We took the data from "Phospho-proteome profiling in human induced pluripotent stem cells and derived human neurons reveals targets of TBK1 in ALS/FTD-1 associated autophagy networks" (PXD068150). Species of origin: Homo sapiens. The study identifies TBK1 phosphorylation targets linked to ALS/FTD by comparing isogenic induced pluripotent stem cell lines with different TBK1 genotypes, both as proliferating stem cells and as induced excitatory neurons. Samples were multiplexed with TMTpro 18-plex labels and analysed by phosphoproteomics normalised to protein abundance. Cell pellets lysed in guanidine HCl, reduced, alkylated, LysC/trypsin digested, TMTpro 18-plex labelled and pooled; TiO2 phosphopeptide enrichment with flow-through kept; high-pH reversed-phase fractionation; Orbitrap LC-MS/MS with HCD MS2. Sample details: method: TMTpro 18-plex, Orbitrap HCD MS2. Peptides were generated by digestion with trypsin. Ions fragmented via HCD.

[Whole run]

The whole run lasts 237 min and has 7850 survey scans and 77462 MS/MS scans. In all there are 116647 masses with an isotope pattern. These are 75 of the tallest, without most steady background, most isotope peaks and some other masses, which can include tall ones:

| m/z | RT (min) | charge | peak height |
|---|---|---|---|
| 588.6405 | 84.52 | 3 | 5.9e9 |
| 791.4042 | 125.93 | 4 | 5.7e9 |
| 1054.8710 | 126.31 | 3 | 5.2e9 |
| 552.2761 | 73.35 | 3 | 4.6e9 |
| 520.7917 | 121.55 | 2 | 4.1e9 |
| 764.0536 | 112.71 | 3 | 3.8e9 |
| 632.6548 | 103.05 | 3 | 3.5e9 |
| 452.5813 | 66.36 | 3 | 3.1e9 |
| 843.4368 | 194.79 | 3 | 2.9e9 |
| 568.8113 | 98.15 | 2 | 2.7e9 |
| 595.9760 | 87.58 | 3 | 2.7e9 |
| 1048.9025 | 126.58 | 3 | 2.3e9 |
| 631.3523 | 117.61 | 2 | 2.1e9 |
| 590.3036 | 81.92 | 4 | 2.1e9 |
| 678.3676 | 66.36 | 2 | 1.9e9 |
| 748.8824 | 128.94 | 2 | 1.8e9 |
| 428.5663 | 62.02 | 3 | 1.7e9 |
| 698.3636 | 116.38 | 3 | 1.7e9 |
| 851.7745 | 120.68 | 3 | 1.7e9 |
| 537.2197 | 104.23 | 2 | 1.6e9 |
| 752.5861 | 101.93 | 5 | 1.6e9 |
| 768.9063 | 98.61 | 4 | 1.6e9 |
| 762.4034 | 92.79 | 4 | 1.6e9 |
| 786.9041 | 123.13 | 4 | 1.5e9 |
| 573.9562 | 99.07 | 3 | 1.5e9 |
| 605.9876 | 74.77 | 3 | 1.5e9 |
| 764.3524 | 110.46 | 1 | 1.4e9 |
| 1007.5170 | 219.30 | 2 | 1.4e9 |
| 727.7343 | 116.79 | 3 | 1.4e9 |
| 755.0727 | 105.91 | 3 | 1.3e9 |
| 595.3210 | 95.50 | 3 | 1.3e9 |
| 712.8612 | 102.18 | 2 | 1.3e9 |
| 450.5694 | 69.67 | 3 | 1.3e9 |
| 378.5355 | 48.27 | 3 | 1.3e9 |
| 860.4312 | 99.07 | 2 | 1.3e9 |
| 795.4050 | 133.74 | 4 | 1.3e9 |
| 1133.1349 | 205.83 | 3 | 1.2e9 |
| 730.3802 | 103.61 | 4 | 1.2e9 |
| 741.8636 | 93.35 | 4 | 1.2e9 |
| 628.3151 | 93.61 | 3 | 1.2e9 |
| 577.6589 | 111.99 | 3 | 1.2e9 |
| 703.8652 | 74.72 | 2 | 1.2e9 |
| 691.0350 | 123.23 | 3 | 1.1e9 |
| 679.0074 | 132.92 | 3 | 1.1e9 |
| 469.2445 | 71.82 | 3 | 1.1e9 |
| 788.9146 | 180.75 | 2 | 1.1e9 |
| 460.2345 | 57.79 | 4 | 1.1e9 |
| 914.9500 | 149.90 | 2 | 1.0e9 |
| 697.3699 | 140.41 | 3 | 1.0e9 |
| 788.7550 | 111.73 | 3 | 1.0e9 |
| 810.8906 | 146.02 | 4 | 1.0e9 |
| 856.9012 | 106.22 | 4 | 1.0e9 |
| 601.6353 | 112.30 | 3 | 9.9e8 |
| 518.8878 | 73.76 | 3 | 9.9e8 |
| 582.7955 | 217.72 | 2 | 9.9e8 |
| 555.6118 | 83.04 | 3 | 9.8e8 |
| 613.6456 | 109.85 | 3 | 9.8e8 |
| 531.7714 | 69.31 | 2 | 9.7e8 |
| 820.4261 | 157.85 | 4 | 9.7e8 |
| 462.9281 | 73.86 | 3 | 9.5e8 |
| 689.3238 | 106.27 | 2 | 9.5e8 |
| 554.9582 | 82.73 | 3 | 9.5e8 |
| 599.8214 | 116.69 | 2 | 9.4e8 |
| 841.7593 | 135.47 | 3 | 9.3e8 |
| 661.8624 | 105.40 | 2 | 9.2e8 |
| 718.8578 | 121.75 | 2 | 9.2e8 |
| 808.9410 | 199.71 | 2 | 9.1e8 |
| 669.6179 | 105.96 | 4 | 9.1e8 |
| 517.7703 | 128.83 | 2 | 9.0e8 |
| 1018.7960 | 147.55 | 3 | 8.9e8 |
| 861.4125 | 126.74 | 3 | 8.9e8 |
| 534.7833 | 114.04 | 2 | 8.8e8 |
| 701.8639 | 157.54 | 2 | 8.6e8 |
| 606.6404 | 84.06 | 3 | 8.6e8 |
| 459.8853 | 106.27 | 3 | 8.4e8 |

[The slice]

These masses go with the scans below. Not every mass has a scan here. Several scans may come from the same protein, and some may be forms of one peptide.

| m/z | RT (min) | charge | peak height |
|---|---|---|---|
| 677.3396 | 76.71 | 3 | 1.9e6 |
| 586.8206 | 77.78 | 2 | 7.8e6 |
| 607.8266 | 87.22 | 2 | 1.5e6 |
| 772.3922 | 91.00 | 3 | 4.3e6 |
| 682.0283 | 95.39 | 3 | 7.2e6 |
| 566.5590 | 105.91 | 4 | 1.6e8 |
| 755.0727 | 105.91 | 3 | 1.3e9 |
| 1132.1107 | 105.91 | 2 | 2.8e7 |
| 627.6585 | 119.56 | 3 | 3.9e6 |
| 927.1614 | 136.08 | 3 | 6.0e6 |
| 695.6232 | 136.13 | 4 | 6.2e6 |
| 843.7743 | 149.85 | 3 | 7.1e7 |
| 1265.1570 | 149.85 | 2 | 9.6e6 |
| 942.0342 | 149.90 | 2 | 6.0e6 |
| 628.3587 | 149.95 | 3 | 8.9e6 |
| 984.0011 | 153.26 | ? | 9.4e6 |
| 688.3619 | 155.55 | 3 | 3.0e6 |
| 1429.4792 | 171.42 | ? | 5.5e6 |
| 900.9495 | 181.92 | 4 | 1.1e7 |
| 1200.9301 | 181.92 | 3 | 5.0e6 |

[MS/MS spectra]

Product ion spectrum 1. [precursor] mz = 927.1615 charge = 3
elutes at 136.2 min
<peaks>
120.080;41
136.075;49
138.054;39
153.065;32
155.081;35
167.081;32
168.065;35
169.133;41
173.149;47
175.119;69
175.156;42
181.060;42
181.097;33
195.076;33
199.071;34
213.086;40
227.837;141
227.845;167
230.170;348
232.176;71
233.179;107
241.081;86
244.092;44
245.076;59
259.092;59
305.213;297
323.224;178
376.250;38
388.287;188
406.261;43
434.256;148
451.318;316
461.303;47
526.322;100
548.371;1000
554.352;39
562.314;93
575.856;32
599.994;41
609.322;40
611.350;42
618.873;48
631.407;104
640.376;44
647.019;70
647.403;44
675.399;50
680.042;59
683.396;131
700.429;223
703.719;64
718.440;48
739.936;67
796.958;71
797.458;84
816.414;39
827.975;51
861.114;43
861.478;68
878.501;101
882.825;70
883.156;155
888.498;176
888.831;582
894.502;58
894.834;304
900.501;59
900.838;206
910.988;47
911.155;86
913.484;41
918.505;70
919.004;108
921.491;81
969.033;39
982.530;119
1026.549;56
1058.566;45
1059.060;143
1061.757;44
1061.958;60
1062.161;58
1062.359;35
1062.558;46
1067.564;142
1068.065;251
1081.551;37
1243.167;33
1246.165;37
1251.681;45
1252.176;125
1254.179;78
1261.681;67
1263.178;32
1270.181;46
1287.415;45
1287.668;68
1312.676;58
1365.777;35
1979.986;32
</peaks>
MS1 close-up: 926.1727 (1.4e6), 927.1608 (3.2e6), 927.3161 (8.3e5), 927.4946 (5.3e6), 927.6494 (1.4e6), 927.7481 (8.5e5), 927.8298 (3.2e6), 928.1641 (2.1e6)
Ions assigned: y2 at 548.371; y1 at 451.318; whole tag at 305.213; b13-H3PO4^2 13C at 1068.065; b1 at 434.256; b13-H3PO4^2 at 1067.564; b6^2 at 683.396; b11^2 at 982.530; b10^2 13C at 919.004; y3-H3PO4 at 631.407; b2 at 562.314; b8^2 13C at 797.458; p-NH3^3 at 921.491; b8^2 at 796.958; b10^2 at 918.505; b9^2 at 861.478; b7^2 at 739.936; p-H3PO4^3 at 894.502; b3 at 675.399; b5^2 at 618.873; y4-H3PO4 at 718.440; a3 at 647.403; a1 at 406.261; b4^2 at 554.352; y4 at 816.414; b6 at 1365.777
Best match: (+304.21)-EQLK(+304.21)EELNENQST(+79.97)PK(+304.21)
Probability: 0.90
Runners-up: (+304.21)-EQLK(+304.21)EELNENQS(+79.97)TPK(+304.21) [0.10]
The doubt is over which residue is modified.

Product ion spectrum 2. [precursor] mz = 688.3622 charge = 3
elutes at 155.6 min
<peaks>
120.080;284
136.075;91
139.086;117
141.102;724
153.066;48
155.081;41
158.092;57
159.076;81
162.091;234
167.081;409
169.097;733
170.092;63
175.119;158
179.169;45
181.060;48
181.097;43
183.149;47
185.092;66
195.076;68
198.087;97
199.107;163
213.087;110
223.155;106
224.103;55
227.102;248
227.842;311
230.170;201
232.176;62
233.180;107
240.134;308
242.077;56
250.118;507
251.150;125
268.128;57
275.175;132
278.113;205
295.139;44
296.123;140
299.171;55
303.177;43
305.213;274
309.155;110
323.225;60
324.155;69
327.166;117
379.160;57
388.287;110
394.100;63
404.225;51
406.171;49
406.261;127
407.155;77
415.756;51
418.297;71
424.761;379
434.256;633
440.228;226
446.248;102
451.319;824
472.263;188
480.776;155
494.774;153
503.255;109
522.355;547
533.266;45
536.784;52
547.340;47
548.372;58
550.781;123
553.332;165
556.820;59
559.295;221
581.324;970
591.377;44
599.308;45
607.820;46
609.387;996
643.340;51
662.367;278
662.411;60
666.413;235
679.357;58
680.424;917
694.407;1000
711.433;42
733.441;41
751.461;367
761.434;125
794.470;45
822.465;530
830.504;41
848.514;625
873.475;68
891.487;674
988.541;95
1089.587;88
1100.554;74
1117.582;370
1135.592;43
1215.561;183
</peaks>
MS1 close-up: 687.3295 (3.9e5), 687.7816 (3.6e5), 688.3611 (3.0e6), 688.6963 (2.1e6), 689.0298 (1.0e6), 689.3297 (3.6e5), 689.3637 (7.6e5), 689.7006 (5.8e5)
Ions assigned: b3 at 694.407; y3 at 609.387; b2 at 581.324; y4 at 680.424; y1 at 451.319; int(PA) at 169.097; int(PA-CO) at 141.102; b5-H3PO4 at 891.487; b1 at 434.256; y6 at 848.514; y2 at 522.355; b4 at 822.465; y6^2 at 424.761; b7-H3PO4 at 1117.582; y5 at 751.461; int(PAA) at 240.134; Imm-F at 120.080; whole tag at 305.213; int(PE) at 227.102; a3 at 666.413; b7 at 1215.561; a2 at 553.332; int(PE-CO) at 199.107; a1 at 406.261; int(PAAS) at 327.166; b6-H3PO4 at 988.541; int(AS) at 159.076; int(PEP) at 324.155; int(S(+79.97)PE) at 394.100; y4-H2O at 662.411; y6-H2O^2 at 415.756; a4 at 794.470; y3-H2O at 591.377; y6-H2O at 830.504
Best match: (+304.21)-EFLQS(+79.97)PEPAASAK(+304.21)
Probability: 0.99
Runners-up: none in contention

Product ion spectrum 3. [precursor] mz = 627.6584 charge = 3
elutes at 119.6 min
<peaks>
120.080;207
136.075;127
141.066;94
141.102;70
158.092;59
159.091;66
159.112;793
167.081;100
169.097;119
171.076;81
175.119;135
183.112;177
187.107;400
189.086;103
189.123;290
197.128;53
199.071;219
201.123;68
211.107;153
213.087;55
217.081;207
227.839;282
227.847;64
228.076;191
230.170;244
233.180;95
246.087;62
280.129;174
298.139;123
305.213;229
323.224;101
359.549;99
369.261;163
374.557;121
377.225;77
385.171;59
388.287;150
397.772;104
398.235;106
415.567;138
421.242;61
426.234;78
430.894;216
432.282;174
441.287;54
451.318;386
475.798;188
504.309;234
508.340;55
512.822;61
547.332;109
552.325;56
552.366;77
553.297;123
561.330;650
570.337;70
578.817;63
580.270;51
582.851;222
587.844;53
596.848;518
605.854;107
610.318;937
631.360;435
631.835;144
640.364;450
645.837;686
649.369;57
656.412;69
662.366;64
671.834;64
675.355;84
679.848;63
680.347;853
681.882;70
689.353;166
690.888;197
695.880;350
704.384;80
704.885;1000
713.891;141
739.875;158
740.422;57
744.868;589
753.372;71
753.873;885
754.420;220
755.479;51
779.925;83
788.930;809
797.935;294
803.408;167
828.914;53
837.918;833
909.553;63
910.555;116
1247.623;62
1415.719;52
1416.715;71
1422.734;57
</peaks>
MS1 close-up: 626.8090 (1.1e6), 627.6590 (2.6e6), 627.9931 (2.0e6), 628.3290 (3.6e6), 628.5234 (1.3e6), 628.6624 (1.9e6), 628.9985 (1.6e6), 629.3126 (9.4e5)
Ions assigned: b9-H3PO4^2 at 704.885; b6^2 at 610.318; b9^2 at 753.873; b8-H2O^2 at 680.347; b11-H2O^2 at 837.918; int(VS-CO) at 159.112; b7^2 at 645.837; b6-H3PO4^2 at 561.330; b9-H2O^2 at 744.868; b7-H3PO4^2 at 596.848; b8-H3PO4^2 at 640.364; int(VS) at 187.107; b11-H3PO4^2 at 797.935; y2 at 189.123; b5-H3PO4^2 at 504.309; whole tag at 305.213; b10-H3PO4^2 at 754.420; int(SE-H2O) at 199.071; int(SE) at 217.081; b4-H3PO4^2 at 475.798; b3-H3PO4^2 at 432.282; b10^2 at 803.408; b8^2 at 689.353; b1^2 at 369.261; b5^2 at 553.297; int(VS-H2O) at 169.097; b2^2 at 397.772; int(SE-CO) at 189.086
Best match: (+304.21)-K(+304.21)GS(+79.97)SGNASEVSVA
Probability: 0.65
Runners-up: (+304.21)-K(+304.21)GSS(+79.97)GNASEVSVA [0.35]
The doubt is over which residue is modified.

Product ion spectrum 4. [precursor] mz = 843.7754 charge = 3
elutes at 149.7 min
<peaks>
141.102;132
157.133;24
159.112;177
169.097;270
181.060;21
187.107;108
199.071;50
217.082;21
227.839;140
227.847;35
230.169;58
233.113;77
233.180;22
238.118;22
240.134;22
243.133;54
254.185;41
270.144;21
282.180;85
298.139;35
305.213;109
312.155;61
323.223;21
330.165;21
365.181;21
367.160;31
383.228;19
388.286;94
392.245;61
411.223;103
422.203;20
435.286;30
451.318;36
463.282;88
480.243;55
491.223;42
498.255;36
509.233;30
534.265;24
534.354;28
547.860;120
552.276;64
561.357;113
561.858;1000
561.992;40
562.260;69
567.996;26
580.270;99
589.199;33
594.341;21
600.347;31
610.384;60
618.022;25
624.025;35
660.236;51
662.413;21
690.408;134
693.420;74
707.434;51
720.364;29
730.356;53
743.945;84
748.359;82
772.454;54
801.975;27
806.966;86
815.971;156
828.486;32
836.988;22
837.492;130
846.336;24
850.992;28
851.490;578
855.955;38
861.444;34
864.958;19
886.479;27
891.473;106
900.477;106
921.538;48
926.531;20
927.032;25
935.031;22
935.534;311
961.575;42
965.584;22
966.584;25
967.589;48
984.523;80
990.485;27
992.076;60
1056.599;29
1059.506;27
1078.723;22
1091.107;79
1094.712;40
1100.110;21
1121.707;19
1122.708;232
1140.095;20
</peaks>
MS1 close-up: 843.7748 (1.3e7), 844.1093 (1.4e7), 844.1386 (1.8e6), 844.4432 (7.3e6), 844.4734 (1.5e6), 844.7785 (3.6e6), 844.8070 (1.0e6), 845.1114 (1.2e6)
Ions assigned: b5^2 at 561.858; b12-H3PO4^2 at 851.490; b14-H3PO4^2 at 935.534; int(AP) at 169.097; b5 at 1122.708; int(SV-CO) at 159.112; b11-H3PO4^2 at 815.971; b4 at 690.408; int(AP-CO) at 141.102; whole tag at 305.213; int(SV) at 187.107; b12^2 at 900.477; b12-H2O^2 at 891.473; int(PAIE) at 411.223; b2 at 463.282; int(PAI) at 282.180; b9-H3PO4^2 at 743.945; b14^2 at 984.523; y2 at 233.113; b8-H3PO4^2 at 693.420; int(IES-H2O) at 312.155; b1 at 392.245; b6^2 at 610.384; b15-H3PO4^2 at 992.076; b10-H3PO4^2 at 772.454; int(IE) at 243.133; y7 at 730.356; int(ES-H2O) at 199.071; a5 at 1094.712; b11-H2O^2 at 855.955; int(PAIES) at 498.255; a2 at 435.286; b16-H3PO4^2 at 1056.599; a3 at 534.354; int(APA) at 240.134; a4 at 662.413; int(ES) at 217.082; int(IES) at 330.165; b17-H3PO4^2 at 1100.110; b17-H2O^2 at 1140.095; b11^2 at 864.958
Best match: (+304.21)-SAVQK(+304.21)PPS(+79.97)TGSAPAIESVD
Probability: 0.95
Runners-up: none in contention

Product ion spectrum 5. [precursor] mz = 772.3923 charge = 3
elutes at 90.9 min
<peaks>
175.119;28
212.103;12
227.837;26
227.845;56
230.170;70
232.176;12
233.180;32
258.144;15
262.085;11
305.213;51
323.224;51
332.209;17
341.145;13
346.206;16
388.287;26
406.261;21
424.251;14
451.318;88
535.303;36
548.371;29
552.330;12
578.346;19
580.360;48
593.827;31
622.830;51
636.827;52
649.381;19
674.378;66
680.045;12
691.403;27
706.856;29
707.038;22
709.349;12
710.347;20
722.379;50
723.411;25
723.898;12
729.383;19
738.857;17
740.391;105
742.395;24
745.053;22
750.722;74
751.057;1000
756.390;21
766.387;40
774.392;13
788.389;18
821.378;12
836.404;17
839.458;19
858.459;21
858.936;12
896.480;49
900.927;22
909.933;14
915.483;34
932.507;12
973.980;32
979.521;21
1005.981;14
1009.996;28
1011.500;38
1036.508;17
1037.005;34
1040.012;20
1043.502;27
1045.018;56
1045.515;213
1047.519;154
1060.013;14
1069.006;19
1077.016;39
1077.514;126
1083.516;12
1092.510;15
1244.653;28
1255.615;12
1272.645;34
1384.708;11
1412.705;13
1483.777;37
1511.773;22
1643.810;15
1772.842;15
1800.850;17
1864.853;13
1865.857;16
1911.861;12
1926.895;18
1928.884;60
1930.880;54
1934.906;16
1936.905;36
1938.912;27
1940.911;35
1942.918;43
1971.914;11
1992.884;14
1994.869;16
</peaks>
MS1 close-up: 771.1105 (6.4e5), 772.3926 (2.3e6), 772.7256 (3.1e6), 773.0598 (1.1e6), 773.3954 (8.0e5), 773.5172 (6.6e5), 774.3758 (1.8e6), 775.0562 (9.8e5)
Ions assigned: p-CH4SO^3 at 751.057; y3 at 740.391; y1 at 451.318; b3-NH3 at 674.378; b10^2 at 636.827; whole tag at 305.213; y3-H2O at 722.379; y5 at 896.480; y2 at 580.360; p-H2O^3 at 766.387; b2 at 535.303; b10 at 1272.645; b6-NH3 at 915.483; a10 at 1244.653; b3 at 691.403; b13-CH4SO at 1511.773; b1 at 406.261; y6-CH4SO at 979.521; b5-NH3 at 858.459; b11^2 at 710.347; y4 at 839.458; b13^2 at 788.389; b12^2 at 738.857; b15-CH4SO at 1800.850; b3^2 at 346.206; b15 13C at 1865.857; b12-CH4SO at 1412.705; b15 at 1864.853; b6 at 932.507; b10-NH3 at 1255.615
Best match: (+304.21)-TERPSGPGGEM(+15.99)GVC(+57.02)EK(+304.21)
Probability: 0.99
Runners-up: none in contention

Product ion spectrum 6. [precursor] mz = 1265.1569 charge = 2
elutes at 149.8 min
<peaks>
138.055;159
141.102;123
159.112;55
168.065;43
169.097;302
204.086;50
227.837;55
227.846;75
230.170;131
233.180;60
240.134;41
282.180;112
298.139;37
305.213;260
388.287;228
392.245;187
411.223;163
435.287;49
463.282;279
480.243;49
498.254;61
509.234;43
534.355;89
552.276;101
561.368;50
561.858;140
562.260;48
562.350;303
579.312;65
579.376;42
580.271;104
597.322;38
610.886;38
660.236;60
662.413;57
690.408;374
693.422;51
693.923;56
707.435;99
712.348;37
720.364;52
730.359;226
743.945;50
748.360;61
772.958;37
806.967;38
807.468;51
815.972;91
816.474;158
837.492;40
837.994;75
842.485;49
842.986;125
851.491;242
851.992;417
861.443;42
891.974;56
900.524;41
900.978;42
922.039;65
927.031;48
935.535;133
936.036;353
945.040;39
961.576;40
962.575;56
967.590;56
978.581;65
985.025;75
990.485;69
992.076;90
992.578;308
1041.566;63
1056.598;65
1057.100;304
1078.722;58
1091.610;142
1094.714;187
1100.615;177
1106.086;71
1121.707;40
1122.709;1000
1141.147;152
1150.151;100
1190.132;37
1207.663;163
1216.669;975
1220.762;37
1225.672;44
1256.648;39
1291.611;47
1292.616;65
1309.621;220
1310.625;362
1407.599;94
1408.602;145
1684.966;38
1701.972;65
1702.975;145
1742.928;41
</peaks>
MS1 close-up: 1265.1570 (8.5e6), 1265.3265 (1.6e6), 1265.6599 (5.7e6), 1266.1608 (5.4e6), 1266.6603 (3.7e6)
Same neutral mass as scan 4, in a different charge state and at about the same time. The peaks in common include scan 4's b1, b2, b4, b5 and y7.
Ions assigned: b5 at 1122.709; b12-H3PO4^2 13C at 851.992; b4 at 690.408; b3 at 562.350; b2 at 463.282; whole tag at 305.213; b12-H3PO4^2 at 851.491; y7 at 730.359; y14-H3PO4 at 1309.621; b1 at 392.245; a5 at 1094.714; int(PAIE) at 411.223; b11-H3PO4^2 13C at 816.474; y14 13C at 1408.602; b14-H3PO4^2 at 935.535; int(PAI) at 282.180; y14 at 1407.599; b11-H3PO4^2 at 815.972; b15-H3PO4^2 at 992.076; a3 at 534.355; y17-H3PO4^2 at 985.025; b12-H3PO4 at 1701.972; b16-H3PO4^2 at 1056.598; int(PAIES) at 498.254; a4 at 662.413; b9-H3PO4^2 at 743.945; a2 at 435.287; int(APA) at 240.134; p-NH3^2 at 1256.648; int(PAIESV) at 597.322; y7-H2O at 712.348; b18-NH3^2 at 1190.132
Best match: (+304.21)-SAVQK(+304.21)PPS(+79.97)TGSAPAIESVD
Probability: 0.90
Runners-up: (+304.21)-SAVQK(+304.21)PPST(+79.97)GSAPAIESVD [0.05]
The doubt is over which residue is modified.

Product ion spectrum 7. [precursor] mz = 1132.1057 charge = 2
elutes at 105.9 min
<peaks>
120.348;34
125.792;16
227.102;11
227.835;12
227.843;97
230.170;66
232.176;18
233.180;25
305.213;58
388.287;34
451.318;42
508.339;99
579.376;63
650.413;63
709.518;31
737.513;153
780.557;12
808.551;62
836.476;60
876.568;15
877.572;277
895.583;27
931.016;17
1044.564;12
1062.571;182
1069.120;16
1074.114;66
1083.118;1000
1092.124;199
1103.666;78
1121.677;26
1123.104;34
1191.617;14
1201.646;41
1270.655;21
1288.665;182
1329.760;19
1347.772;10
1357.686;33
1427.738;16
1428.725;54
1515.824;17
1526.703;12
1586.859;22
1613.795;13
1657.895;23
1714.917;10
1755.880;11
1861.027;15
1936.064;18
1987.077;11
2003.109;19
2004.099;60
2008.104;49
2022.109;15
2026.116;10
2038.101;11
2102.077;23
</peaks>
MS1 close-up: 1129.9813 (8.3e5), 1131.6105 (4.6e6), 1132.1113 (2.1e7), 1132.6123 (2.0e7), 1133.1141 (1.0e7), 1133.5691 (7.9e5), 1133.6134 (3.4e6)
Ions assigned: p-H3PO4^2 at 1083.118; b3-H3PO4 at 877.572; y8 at 1062.571; y10 at 1288.665; b1 at 737.513; y2 at 508.339; b5-H3PO4 at 1103.666; y3 at 579.376; y4 at 650.413; b2 at 808.551; y6 at 836.476; whole tag at 305.213; y12-H3PO4 at 1428.725; y1 at 451.318; b5 at 1201.646; p-H2O^2 at 1123.104; y11-H3PO4 at 1357.686; a1 at 709.518; b11-H3PO4 at 1657.895; b10-H3PO4 at 1586.859; y10-H2O at 1270.655; b7-H3PO4 at 1329.760; b9-H3PO4 at 1515.824; b7 at 1427.738; y9 at 1191.617; b9 at 1613.795; y12 at 1526.703; y8-H2O at 1044.564; a2 at 780.557; int(PE) at 227.102; b11 at 1755.880; b12-H3PO4 at 1714.917
Best match: (+304.21)-K(+304.21)AS(+79.97)PEPEGEAAGK(+304.21)
Probability: 0.99
Runners-up: none in contention

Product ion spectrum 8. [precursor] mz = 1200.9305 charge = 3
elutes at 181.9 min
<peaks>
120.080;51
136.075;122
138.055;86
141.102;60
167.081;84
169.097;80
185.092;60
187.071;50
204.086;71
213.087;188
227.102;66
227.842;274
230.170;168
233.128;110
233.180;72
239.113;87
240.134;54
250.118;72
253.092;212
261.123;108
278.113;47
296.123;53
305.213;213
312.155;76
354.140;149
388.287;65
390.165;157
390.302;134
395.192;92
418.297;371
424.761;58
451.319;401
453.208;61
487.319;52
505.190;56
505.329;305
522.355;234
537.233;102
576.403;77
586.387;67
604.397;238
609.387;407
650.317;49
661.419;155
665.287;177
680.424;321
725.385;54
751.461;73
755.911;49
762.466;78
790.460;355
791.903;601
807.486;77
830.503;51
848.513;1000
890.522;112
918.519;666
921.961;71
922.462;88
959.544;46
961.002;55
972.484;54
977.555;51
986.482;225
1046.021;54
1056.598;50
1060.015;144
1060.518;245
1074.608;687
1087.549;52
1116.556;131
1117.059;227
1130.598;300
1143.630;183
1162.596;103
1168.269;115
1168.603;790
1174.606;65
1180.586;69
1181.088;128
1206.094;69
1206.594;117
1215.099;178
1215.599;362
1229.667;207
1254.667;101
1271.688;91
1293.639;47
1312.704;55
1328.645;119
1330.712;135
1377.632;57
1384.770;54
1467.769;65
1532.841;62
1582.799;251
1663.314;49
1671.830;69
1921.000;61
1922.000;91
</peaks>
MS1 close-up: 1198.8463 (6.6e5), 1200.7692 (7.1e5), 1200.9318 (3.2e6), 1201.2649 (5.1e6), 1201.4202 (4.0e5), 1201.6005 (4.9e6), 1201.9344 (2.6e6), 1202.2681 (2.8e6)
Compared with scan 2, this peptide measures about 1537.70 Da heavier. Shared peaks include scan 2's y1, y2, y3, y4, y5, y6 and y6^2.
Ions assigned: y6 at 848.513; y8 at 1074.608; b6 at 918.519; b12^2 at 791.903; y3 at 609.387; y1 at 451.319; b1 at 418.297; b19-H3PO4^2 13C at 1215.599; b5 at 790.460; y4 at 680.424; b2 at 505.329; b8 at 1130.598; b12 at 1582.799; b16^2 13C at 1060.518; b3 at 604.397; y2 at 522.355; b17^2 13C at 1117.059; b15^2 at 986.482; whole tag at 305.213; int(HD) at 253.092; b9 at 1229.667; int(PD) at 213.087; y9-H3PO4 at 1143.630; b19-H3PO4^2 at 1215.099; int(PDVTHD) at 665.287; int(PYE) at 390.165; b4 at 661.419; int(THD) at 354.140; b16^2 at 1060.015; b10 at 1330.712; a1 at 390.302; b17^2 at 1116.556; b18^2 13C at 1181.088; Imm-Y at 136.075; p-H3PO4^3 at 1168.269; a6 at 890.522; int(PY-CO) at 233.128; int(PY) at 261.123; int(PYEF) at 537.233; int(PEPA) at 395.192; y15-H3PO4 13C at 1922.000; y10-H3PO4 at 1271.688; b14^2 13C at 922.462; int(TH) at 239.113; int(PA) at 169.097; a5 at 762.466; a3 at 576.403; int(PDV) at 312.155; y5 at 751.461; b14^2 at 921.961; b18^2 at 1180.586; b3-H2O at 586.387; int(PE) at 227.102; b11 at 1467.769; int(DVTH) at 453.208; y15-H3PO4 at 1921.000; int(PA-CO) at 141.102; int(PD-CO) at 185.092; y6^2 at 424.761; int(DPYE) at 505.190; b10-H2O at 1312.704; y15-H3PO4^2 at 961.002; int(PAA) at 240.134; b11-H2O^2 at 725.385; y11-H3PO4 at 1384.770; b2-H2O at 487.319; Imm-F at 120.080; y6-H2O at 830.503; y7 at 977.555; int(GE) at 187.071; y8-H2O at 1056.598; int(PYEFL) at 650.317; y7-H2O at 959.544
Best match: (+304.21)-LSVGEQPDVTHDPYEFLQS(+79.97)PEPAASAK(+304.21)
Probability: 0.99
Runners-up: none in contention

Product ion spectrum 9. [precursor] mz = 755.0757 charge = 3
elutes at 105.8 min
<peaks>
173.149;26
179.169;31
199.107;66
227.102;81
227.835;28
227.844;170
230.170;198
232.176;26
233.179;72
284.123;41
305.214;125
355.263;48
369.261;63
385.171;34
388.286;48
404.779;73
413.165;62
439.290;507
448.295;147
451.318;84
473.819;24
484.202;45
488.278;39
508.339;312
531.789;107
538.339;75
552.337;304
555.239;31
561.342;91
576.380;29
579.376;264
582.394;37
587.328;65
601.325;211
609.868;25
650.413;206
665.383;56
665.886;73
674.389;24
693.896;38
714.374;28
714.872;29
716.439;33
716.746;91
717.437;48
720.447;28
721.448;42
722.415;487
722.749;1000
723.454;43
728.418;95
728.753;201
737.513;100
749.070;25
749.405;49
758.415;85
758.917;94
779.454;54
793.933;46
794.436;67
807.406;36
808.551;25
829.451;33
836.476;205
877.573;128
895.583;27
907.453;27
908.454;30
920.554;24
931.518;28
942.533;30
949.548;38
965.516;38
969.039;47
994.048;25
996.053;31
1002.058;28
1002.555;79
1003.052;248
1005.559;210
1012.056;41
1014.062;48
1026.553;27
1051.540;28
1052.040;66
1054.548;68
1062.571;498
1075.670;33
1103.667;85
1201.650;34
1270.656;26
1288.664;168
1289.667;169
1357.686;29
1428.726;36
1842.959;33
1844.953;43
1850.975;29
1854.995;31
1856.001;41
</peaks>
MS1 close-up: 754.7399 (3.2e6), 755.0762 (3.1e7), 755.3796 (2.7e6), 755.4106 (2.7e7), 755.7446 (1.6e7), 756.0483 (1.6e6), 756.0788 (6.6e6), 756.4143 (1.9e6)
The same neutral mass as scan 7, at another charge and at about the same time. Shared peaks include that scan's b5, y1, y2, y3, y4, y6, y8 and y10.
Ions assigned: p-H3PO4^3 13C at 722.749; b3-H3PO4^2 at 439.290; y8 at 1062.571; p-H3PO4^3 at 722.415; y2 at 508.339; b5-H3PO4^2 at 552.337; y3 at 579.376; b5^2 at 601.325; y4 at 650.413; y6 at 836.476; y10 13C at 1289.667; y10 at 1288.664; b3-H3PO4 at 877.573; whole tag at 305.214; y8^2 at 531.789; b1 at 737.513; b9-H3PO4^2 13C at 758.917; b5-H3PO4 at 1103.667; b9-H3PO4^2 at 758.415; y1 at 451.318; int(PE) at 227.102; b7-H3PO4^2 13C at 665.886; b2^2 at 404.779; b10-H3PO4^2 13C at 794.436; int(PE-CO) at 199.107; b1^2 at 369.261; int(EPEG) at 413.165; b7-H3PO4^2 at 665.383; y5 at 779.454; p-NH3^3 at 749.405; b10-H3PO4^2 at 793.933; int(PEGEA) at 484.202; int(PEG) at 284.123; b3^2 at 488.278; y7 at 965.516; b8-H3PO4^2 at 693.896; b9^2 at 807.406; y12-H3PO4 at 1428.726; b5 at 1201.650; b11-H3PO4^2 at 829.451; int(PEGEAA) at 555.239; y12-H3PO4^2 at 714.872; y11-H3PO4 at 1357.686; b7^2 at 714.374; y10-H2O at 1270.656; b2 at 808.551; p-H2O^3 at 749.070
Best match: (+304.21)-K(+304.21)AS(+79.97)PEPEGEAAGK(+304.21)
Probability: 0.99
Runners-up: none in contention

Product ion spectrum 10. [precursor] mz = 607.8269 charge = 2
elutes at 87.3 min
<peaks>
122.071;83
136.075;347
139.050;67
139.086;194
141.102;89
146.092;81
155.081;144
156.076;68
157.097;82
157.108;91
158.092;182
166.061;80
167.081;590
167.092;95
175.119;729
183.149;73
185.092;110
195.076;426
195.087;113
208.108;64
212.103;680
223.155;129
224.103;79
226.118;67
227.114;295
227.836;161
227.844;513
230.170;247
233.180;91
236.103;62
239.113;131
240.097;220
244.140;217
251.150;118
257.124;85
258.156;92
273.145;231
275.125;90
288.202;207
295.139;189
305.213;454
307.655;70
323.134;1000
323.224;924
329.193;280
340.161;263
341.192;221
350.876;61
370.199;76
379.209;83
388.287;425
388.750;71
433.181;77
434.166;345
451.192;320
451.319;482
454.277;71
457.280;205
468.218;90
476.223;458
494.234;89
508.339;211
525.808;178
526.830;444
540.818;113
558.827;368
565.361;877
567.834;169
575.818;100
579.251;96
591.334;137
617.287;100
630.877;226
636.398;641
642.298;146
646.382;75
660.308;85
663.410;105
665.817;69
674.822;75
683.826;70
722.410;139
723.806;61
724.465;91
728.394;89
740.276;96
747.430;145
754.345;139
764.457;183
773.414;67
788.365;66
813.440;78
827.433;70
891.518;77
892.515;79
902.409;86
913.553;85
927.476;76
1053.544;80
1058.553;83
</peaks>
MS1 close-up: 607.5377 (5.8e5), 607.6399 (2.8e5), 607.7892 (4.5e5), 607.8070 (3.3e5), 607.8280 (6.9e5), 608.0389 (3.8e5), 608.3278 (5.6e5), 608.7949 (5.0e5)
Ions assigned: no assignments
Best match: no confident match

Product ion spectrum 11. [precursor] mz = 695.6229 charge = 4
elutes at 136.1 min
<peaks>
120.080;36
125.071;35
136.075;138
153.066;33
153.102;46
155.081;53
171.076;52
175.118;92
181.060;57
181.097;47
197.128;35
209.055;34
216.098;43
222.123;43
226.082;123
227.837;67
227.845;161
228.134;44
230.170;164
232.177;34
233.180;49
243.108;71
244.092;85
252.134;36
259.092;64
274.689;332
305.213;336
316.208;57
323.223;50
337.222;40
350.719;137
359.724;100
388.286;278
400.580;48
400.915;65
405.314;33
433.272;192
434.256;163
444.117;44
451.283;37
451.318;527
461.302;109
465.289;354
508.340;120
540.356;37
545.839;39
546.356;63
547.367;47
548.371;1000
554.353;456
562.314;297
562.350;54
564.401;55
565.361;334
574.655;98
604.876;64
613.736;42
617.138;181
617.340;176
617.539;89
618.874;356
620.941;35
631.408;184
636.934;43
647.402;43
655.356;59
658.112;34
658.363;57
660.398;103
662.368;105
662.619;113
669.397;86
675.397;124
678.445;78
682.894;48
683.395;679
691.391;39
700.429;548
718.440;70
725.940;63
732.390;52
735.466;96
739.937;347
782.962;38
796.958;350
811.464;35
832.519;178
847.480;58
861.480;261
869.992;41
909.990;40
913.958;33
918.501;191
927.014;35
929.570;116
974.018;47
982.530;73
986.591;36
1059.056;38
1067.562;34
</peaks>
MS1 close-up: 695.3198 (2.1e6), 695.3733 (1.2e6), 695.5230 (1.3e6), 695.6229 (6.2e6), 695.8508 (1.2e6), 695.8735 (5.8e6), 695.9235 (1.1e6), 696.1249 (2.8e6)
Same neutral mass as scan 1, at another charge and at about the same time. Recurring here: that scan's b6^2, b7^2, b8^2, b9^2, b10^2, b11^2, y1 and y2.
Ions assigned: y2 at 548.371; b6^2 at 683.395; y1 at 451.318; b4^2 at 554.353; b5^2 at 618.874; b8^2 at 796.958; b7^2 at 739.937; whole tag at 305.213; y2^2 at 274.689; b2 at 562.314; b9^2 at 861.480; b10^2 at 918.501; y3-H3PO4 at 631.408; b1 at 434.256; b3 at 675.397; int(NE-H2O) at 226.082; y4-H3PO4^2 at 359.724; int(NE) at 244.092; b11^2 at 982.530; int(NQ) at 243.108; y4-H3PO4 at 718.440; int(EE) at 259.092; y3-H3PO4^2 at 316.208; int(K(+304.21)E) at 562.350; b11-NH3^2 at 974.018; int(LN) at 228.134; int(QS) at 216.098; a3 at 647.402; b10-NH3^2 at 909.990; b4-NH3^2 at 545.839; int(K(+304.21)EE) at 691.391; b13-H3PO4^2 at 1067.562
Best match: (+304.21)-EQLK(+304.21)EELNENQST(+79.97)PK(+304.21)
Probability: 0.98
Runners-up: none in contention

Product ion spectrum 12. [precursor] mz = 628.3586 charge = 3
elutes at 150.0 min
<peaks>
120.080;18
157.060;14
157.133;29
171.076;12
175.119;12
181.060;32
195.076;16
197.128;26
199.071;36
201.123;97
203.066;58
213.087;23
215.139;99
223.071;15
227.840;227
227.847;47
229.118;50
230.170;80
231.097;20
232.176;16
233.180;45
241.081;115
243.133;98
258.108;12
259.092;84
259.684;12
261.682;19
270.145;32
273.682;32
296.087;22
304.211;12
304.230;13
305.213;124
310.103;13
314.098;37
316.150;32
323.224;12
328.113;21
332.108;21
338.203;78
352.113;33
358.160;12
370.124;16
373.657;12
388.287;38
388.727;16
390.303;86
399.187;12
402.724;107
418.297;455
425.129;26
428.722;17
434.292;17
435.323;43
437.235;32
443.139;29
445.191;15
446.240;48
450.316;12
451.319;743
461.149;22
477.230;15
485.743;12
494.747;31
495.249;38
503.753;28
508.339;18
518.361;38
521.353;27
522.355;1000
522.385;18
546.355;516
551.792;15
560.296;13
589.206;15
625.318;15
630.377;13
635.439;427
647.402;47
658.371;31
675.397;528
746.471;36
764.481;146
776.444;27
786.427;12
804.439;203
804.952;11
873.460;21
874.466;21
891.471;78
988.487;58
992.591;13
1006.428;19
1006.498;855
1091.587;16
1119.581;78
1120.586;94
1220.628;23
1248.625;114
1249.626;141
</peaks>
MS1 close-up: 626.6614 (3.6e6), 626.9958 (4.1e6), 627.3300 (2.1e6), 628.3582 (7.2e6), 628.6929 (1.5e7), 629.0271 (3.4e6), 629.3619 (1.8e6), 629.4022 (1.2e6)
Ions assigned: y2 at 522.355; b6 at 1006.498; y1 at 451.319; b3 at 675.397; b2 at 546.355; b1 at 418.297; y3 at 635.439; b4 at 804.439; y4 at 764.481; b8 13C at 1249.626; whole tag at 305.213; int(EE-H2O) at 241.081; b8 at 1248.625; int(LE-CO) at 215.139; int(LE) at 243.133; int(DL-CO) at 201.123; b7 13C at 1120.586; a1 at 390.303; int(EE) at 259.092; b5 at 891.471; b7 at 1119.581; int(SD) at 203.066; b6-H2O at 988.487; int(DL) at 229.118; a3 at 647.402; a2 at 518.361; int(ESD-H2O) at 314.098; y4-H2O at 746.471; int(SDL) at 316.150; b3-NH3 at 658.371; a4 at 776.444; a8 at 1220.628; int(EESD) at 461.149; int(ESD) at 332.108; b5-H2O 13C at 874.466; b5-H2O at 873.460; int(EE-CO) at 231.097; y2^2 at 261.682; y1-NH3 at 434.292; a7 at 1091.587; int(ESDL) at 445.191; y6 at 992.591; b4-H2O at 786.427; int(QE) at 258.108; int(DLE) at 358.160
Best match: (+304.21)-LQEESDLELAK(+304.21)
Probability: 0.99
Runners-up: none in contention

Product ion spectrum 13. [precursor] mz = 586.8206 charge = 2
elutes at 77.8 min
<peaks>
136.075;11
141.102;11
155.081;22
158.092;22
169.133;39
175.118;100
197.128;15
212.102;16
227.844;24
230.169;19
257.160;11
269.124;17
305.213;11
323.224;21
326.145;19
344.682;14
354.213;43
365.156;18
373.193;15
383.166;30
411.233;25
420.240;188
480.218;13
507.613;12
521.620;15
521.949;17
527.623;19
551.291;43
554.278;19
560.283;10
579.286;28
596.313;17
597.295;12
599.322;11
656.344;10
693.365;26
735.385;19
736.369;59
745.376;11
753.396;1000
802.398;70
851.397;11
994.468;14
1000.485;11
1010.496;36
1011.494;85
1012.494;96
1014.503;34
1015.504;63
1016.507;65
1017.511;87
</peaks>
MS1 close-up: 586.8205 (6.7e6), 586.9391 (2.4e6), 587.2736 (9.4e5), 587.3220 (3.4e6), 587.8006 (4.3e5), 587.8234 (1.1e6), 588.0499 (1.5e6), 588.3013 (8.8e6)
Ions assigned: y9 at 753.396; b1 at 420.240; y1 at 175.118; b7 at 802.398; y9-NH3 at 736.369; y3-NH3 at 354.213; int(PV-CO) at 169.133; int(PGGGGG) at 383.166; y4-NH3 at 411.233; int(PG) at 155.081; y1-NH3 at 158.092; int(PGGGG) at 326.145; int(PGGG) at 269.124; int(PGG) at 212.102; int(PV) at 197.128; b6 at 745.376; y7 at 599.322; whole tag at 305.213; y2-NH3 at 257.160; y8 at 656.344
Best match: (+304.21)-DPGGGGGPVR
Probability: 0.99
Runners-up: none in contention

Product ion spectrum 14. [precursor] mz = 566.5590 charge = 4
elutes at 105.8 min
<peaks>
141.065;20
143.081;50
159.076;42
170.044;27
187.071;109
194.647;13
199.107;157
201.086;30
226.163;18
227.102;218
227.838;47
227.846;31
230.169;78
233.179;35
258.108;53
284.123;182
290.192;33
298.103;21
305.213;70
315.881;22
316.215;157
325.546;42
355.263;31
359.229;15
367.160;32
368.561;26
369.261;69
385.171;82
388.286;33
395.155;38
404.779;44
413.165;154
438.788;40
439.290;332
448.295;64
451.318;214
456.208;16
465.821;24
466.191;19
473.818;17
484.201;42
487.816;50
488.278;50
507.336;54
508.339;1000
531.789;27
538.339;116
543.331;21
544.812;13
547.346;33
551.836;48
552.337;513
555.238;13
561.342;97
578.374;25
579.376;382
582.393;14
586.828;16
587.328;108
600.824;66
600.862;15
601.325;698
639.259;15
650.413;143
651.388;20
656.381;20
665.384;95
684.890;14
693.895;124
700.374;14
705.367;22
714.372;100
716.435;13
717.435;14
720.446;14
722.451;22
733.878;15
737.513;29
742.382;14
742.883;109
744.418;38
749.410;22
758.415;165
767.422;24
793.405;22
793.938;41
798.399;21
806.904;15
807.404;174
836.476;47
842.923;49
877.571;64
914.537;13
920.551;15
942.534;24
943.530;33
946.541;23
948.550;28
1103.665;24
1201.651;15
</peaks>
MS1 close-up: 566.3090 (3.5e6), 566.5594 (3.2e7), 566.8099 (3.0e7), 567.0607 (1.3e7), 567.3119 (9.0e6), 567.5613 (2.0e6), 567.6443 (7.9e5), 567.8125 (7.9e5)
The same neutral mass as scan 9, at another charge and at about the same time. The peaks in common include that scan's b7^2, b9^2, y1, y2, y3, y4, y6 and y8^2.
Ions assigned: y2 at 508.339; b5^2 at 601.325; b5-H3PO4^2 at 552.337; y3 at 579.376; b3-H3PO4^2 at 439.290; int(PE) at 227.102; y1 at 451.318; int(PEG) at 284.123; b9^2 at 807.404; b9-H3PO4^2 at 758.415; int(PE-CO) at 199.107; int(EPEG) at 413.165; y4 at 650.413; b8-H3PO4^2 at 693.895; int(EG) at 187.071; b8^2 at 742.883; b7^2 at 714.372; b7-H3PO4^2 at 665.384; whole tag at 305.213; b1^2 at 369.261; b3-H3PO4 at 877.571; int(GEA) at 258.108; int(AA) at 143.081; b4-H3PO4^2 at 487.816; b3^2 at 488.278; b10^2 at 842.923; y6 at 836.476; b2^2 at 404.779; int(EG-CO) at 159.076; int(PEGEA) at 484.201; b10-H3PO4^2 at 793.938; y3^2 at 290.192; int(EA) at 201.086; b1 at 737.513; y8^2 at 531.789; b5-H3PO4 at 1103.665; b7-H2O^2 at 705.367; b9-H2O^2 at 798.399; y1^2 at 226.163; b8-H2O^2 at 733.878; b5 at 1201.651; b6-H3PO4^2 at 600.862; int(PEPEGE) at 639.259; int(PEGEAA) at 555.238
Best match: (+304.21)-K(+304.21)AS(+79.97)PEPEGEAAGK(+304.21)
Probability: 0.99
Runners-up: none in contention

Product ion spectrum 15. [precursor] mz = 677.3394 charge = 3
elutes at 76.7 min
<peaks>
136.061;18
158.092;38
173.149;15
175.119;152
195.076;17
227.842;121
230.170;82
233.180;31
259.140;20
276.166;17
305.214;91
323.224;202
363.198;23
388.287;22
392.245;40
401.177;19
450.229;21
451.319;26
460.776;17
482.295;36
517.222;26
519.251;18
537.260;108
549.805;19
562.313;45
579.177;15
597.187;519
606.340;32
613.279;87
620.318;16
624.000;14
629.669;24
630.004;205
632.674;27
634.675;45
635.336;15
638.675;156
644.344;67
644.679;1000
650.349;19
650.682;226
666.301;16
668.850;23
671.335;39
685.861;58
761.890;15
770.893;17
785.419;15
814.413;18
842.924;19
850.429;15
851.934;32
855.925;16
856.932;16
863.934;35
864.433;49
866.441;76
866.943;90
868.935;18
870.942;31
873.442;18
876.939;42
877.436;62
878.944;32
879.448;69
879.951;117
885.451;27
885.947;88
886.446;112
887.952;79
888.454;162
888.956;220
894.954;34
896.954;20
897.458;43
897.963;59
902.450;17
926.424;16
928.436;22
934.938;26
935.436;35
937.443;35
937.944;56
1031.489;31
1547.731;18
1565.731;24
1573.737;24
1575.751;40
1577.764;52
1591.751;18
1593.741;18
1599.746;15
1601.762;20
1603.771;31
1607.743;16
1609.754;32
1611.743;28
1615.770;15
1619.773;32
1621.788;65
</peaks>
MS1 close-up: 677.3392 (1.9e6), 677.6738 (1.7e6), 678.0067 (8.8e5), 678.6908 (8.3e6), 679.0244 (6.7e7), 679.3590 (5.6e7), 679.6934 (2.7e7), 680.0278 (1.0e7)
Ions assigned: p-H3PO4^3 at 644.679; y1 at 175.119; y5 at 537.260; whole tag at 305.214; y10^2 at 685.861; b3-H3PO4 at 562.313; b1 at 392.245; p-H2O^3 at 671.335; y1-NH3 at 158.092; y3 at 363.198; y4 at 450.229; y2-NH3 at 259.140; y7^2 at 549.805; y5-H2O at 519.251; y2 at 276.166; y12-H3PO4^2 at 770.893; y6 at 666.301; y9^2 at 635.336; b10-H3PO4^2 at 785.419
Best match: (+304.21)-STS(+79.97)TGNK(+304.21)ESSSTR
Probability: 0.65
Runners-up: (+304.21)-ST(+79.97)STGNK(+304.21)ESSSTR [0.30]
The doubt is over which residue is modified.

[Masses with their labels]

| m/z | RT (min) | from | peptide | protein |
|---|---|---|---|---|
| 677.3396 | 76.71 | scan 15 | (+304.21)-STS(+79.97)TGNK(+304.21)ESSSTR (site uncertain) | SPECC1L |
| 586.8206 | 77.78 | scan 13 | (+304.21)-DPGGGGGPVR | IRF2BP1 |
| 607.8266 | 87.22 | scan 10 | unknown | - |
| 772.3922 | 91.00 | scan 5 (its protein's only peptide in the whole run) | (+304.21)-TERPSGPGGEM(+15.99)GVC(+57.02)EK(+304.21) | TRIM27 (rests on one peptide) |
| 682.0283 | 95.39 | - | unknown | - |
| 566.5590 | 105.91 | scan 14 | (+304.21)-K(+304.21)AS(+79.97)PEPEGEAAGK(+304.21) | IRF2BP1 |
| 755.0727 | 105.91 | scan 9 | (+304.21)-K(+304.21)AS(+79.97)PEPEGEAAGK(+304.21) | IRF2BP1 |
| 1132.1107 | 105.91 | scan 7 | (+304.21)-K(+304.21)AS(+79.97)PEPEGEAAGK(+304.21) | IRF2BP1 |
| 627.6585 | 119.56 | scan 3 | (+304.21)-K(+304.21)GS(+79.97)SGNASEVSVA (site uncertain) | SPECC1L |
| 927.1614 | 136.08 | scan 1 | (+304.21)-EQLK(+304.21)EELNENQST(+79.97)PK(+304.21) (site uncertain) | TAOK1 |
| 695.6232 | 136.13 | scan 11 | (+304.21)-EQLK(+304.21)EELNENQST(+79.97)PK(+304.21) | TAOK1 |
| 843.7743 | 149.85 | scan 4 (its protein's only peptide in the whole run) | (+304.21)-SAVQK(+304.21)PPS(+79.97)TGSAPAIESVD | TXLNG (rests on one peptide) |
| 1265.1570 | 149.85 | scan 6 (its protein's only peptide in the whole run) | (+304.21)-SAVQK(+304.21)PPS(+79.97)TGSAPAIESVD (site uncertain) | TXLNG (rests on one peptide) |
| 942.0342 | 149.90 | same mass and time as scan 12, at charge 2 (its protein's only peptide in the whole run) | (+304.21)-LQEESDLELAK(+304.21) | EIF3J (rests on one peptide) |
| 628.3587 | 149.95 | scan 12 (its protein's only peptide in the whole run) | (+304.21)-LQEESDLELAK(+304.21) | EIF3J (rests on one peptide) |
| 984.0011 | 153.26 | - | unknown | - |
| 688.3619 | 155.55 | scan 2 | (+304.21)-EFLQS(+79.97)PEPAASAK(+304.21) | BRD9 |
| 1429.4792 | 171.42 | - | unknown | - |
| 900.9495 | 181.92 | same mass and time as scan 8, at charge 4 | (+304.21)-LSVGEQPDVTHDPYEFLQS(+79.97)PEPAASAK(+304.21) | BRD9 |
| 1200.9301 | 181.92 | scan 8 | (+304.21)-LSVGEQPDVTHDPYEFLQS(+79.97)PEPAASAK(+304.21) | BRD9 |

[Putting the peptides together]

- Scans 2 and 8: 2 peptides of Bromodomain-containing protein 9 (BRD9, Q9H8M2). These scans cover residues 570-596 of its 597 residues.
- Scans 3 and 15: 2 peptides of Cytospin-A (SPECC1L, Q69YQ0). These scans cover residues 111-123 and 382-394 of its 1117 residues.
- Scans 7, 9, 13 and 14: 2 peptides of Interferon regulatory factor 2-binding protein 1 (IRF2BP1, Q8IU81). These scans cover residues 382-394 and 439-448 of its 584 residues.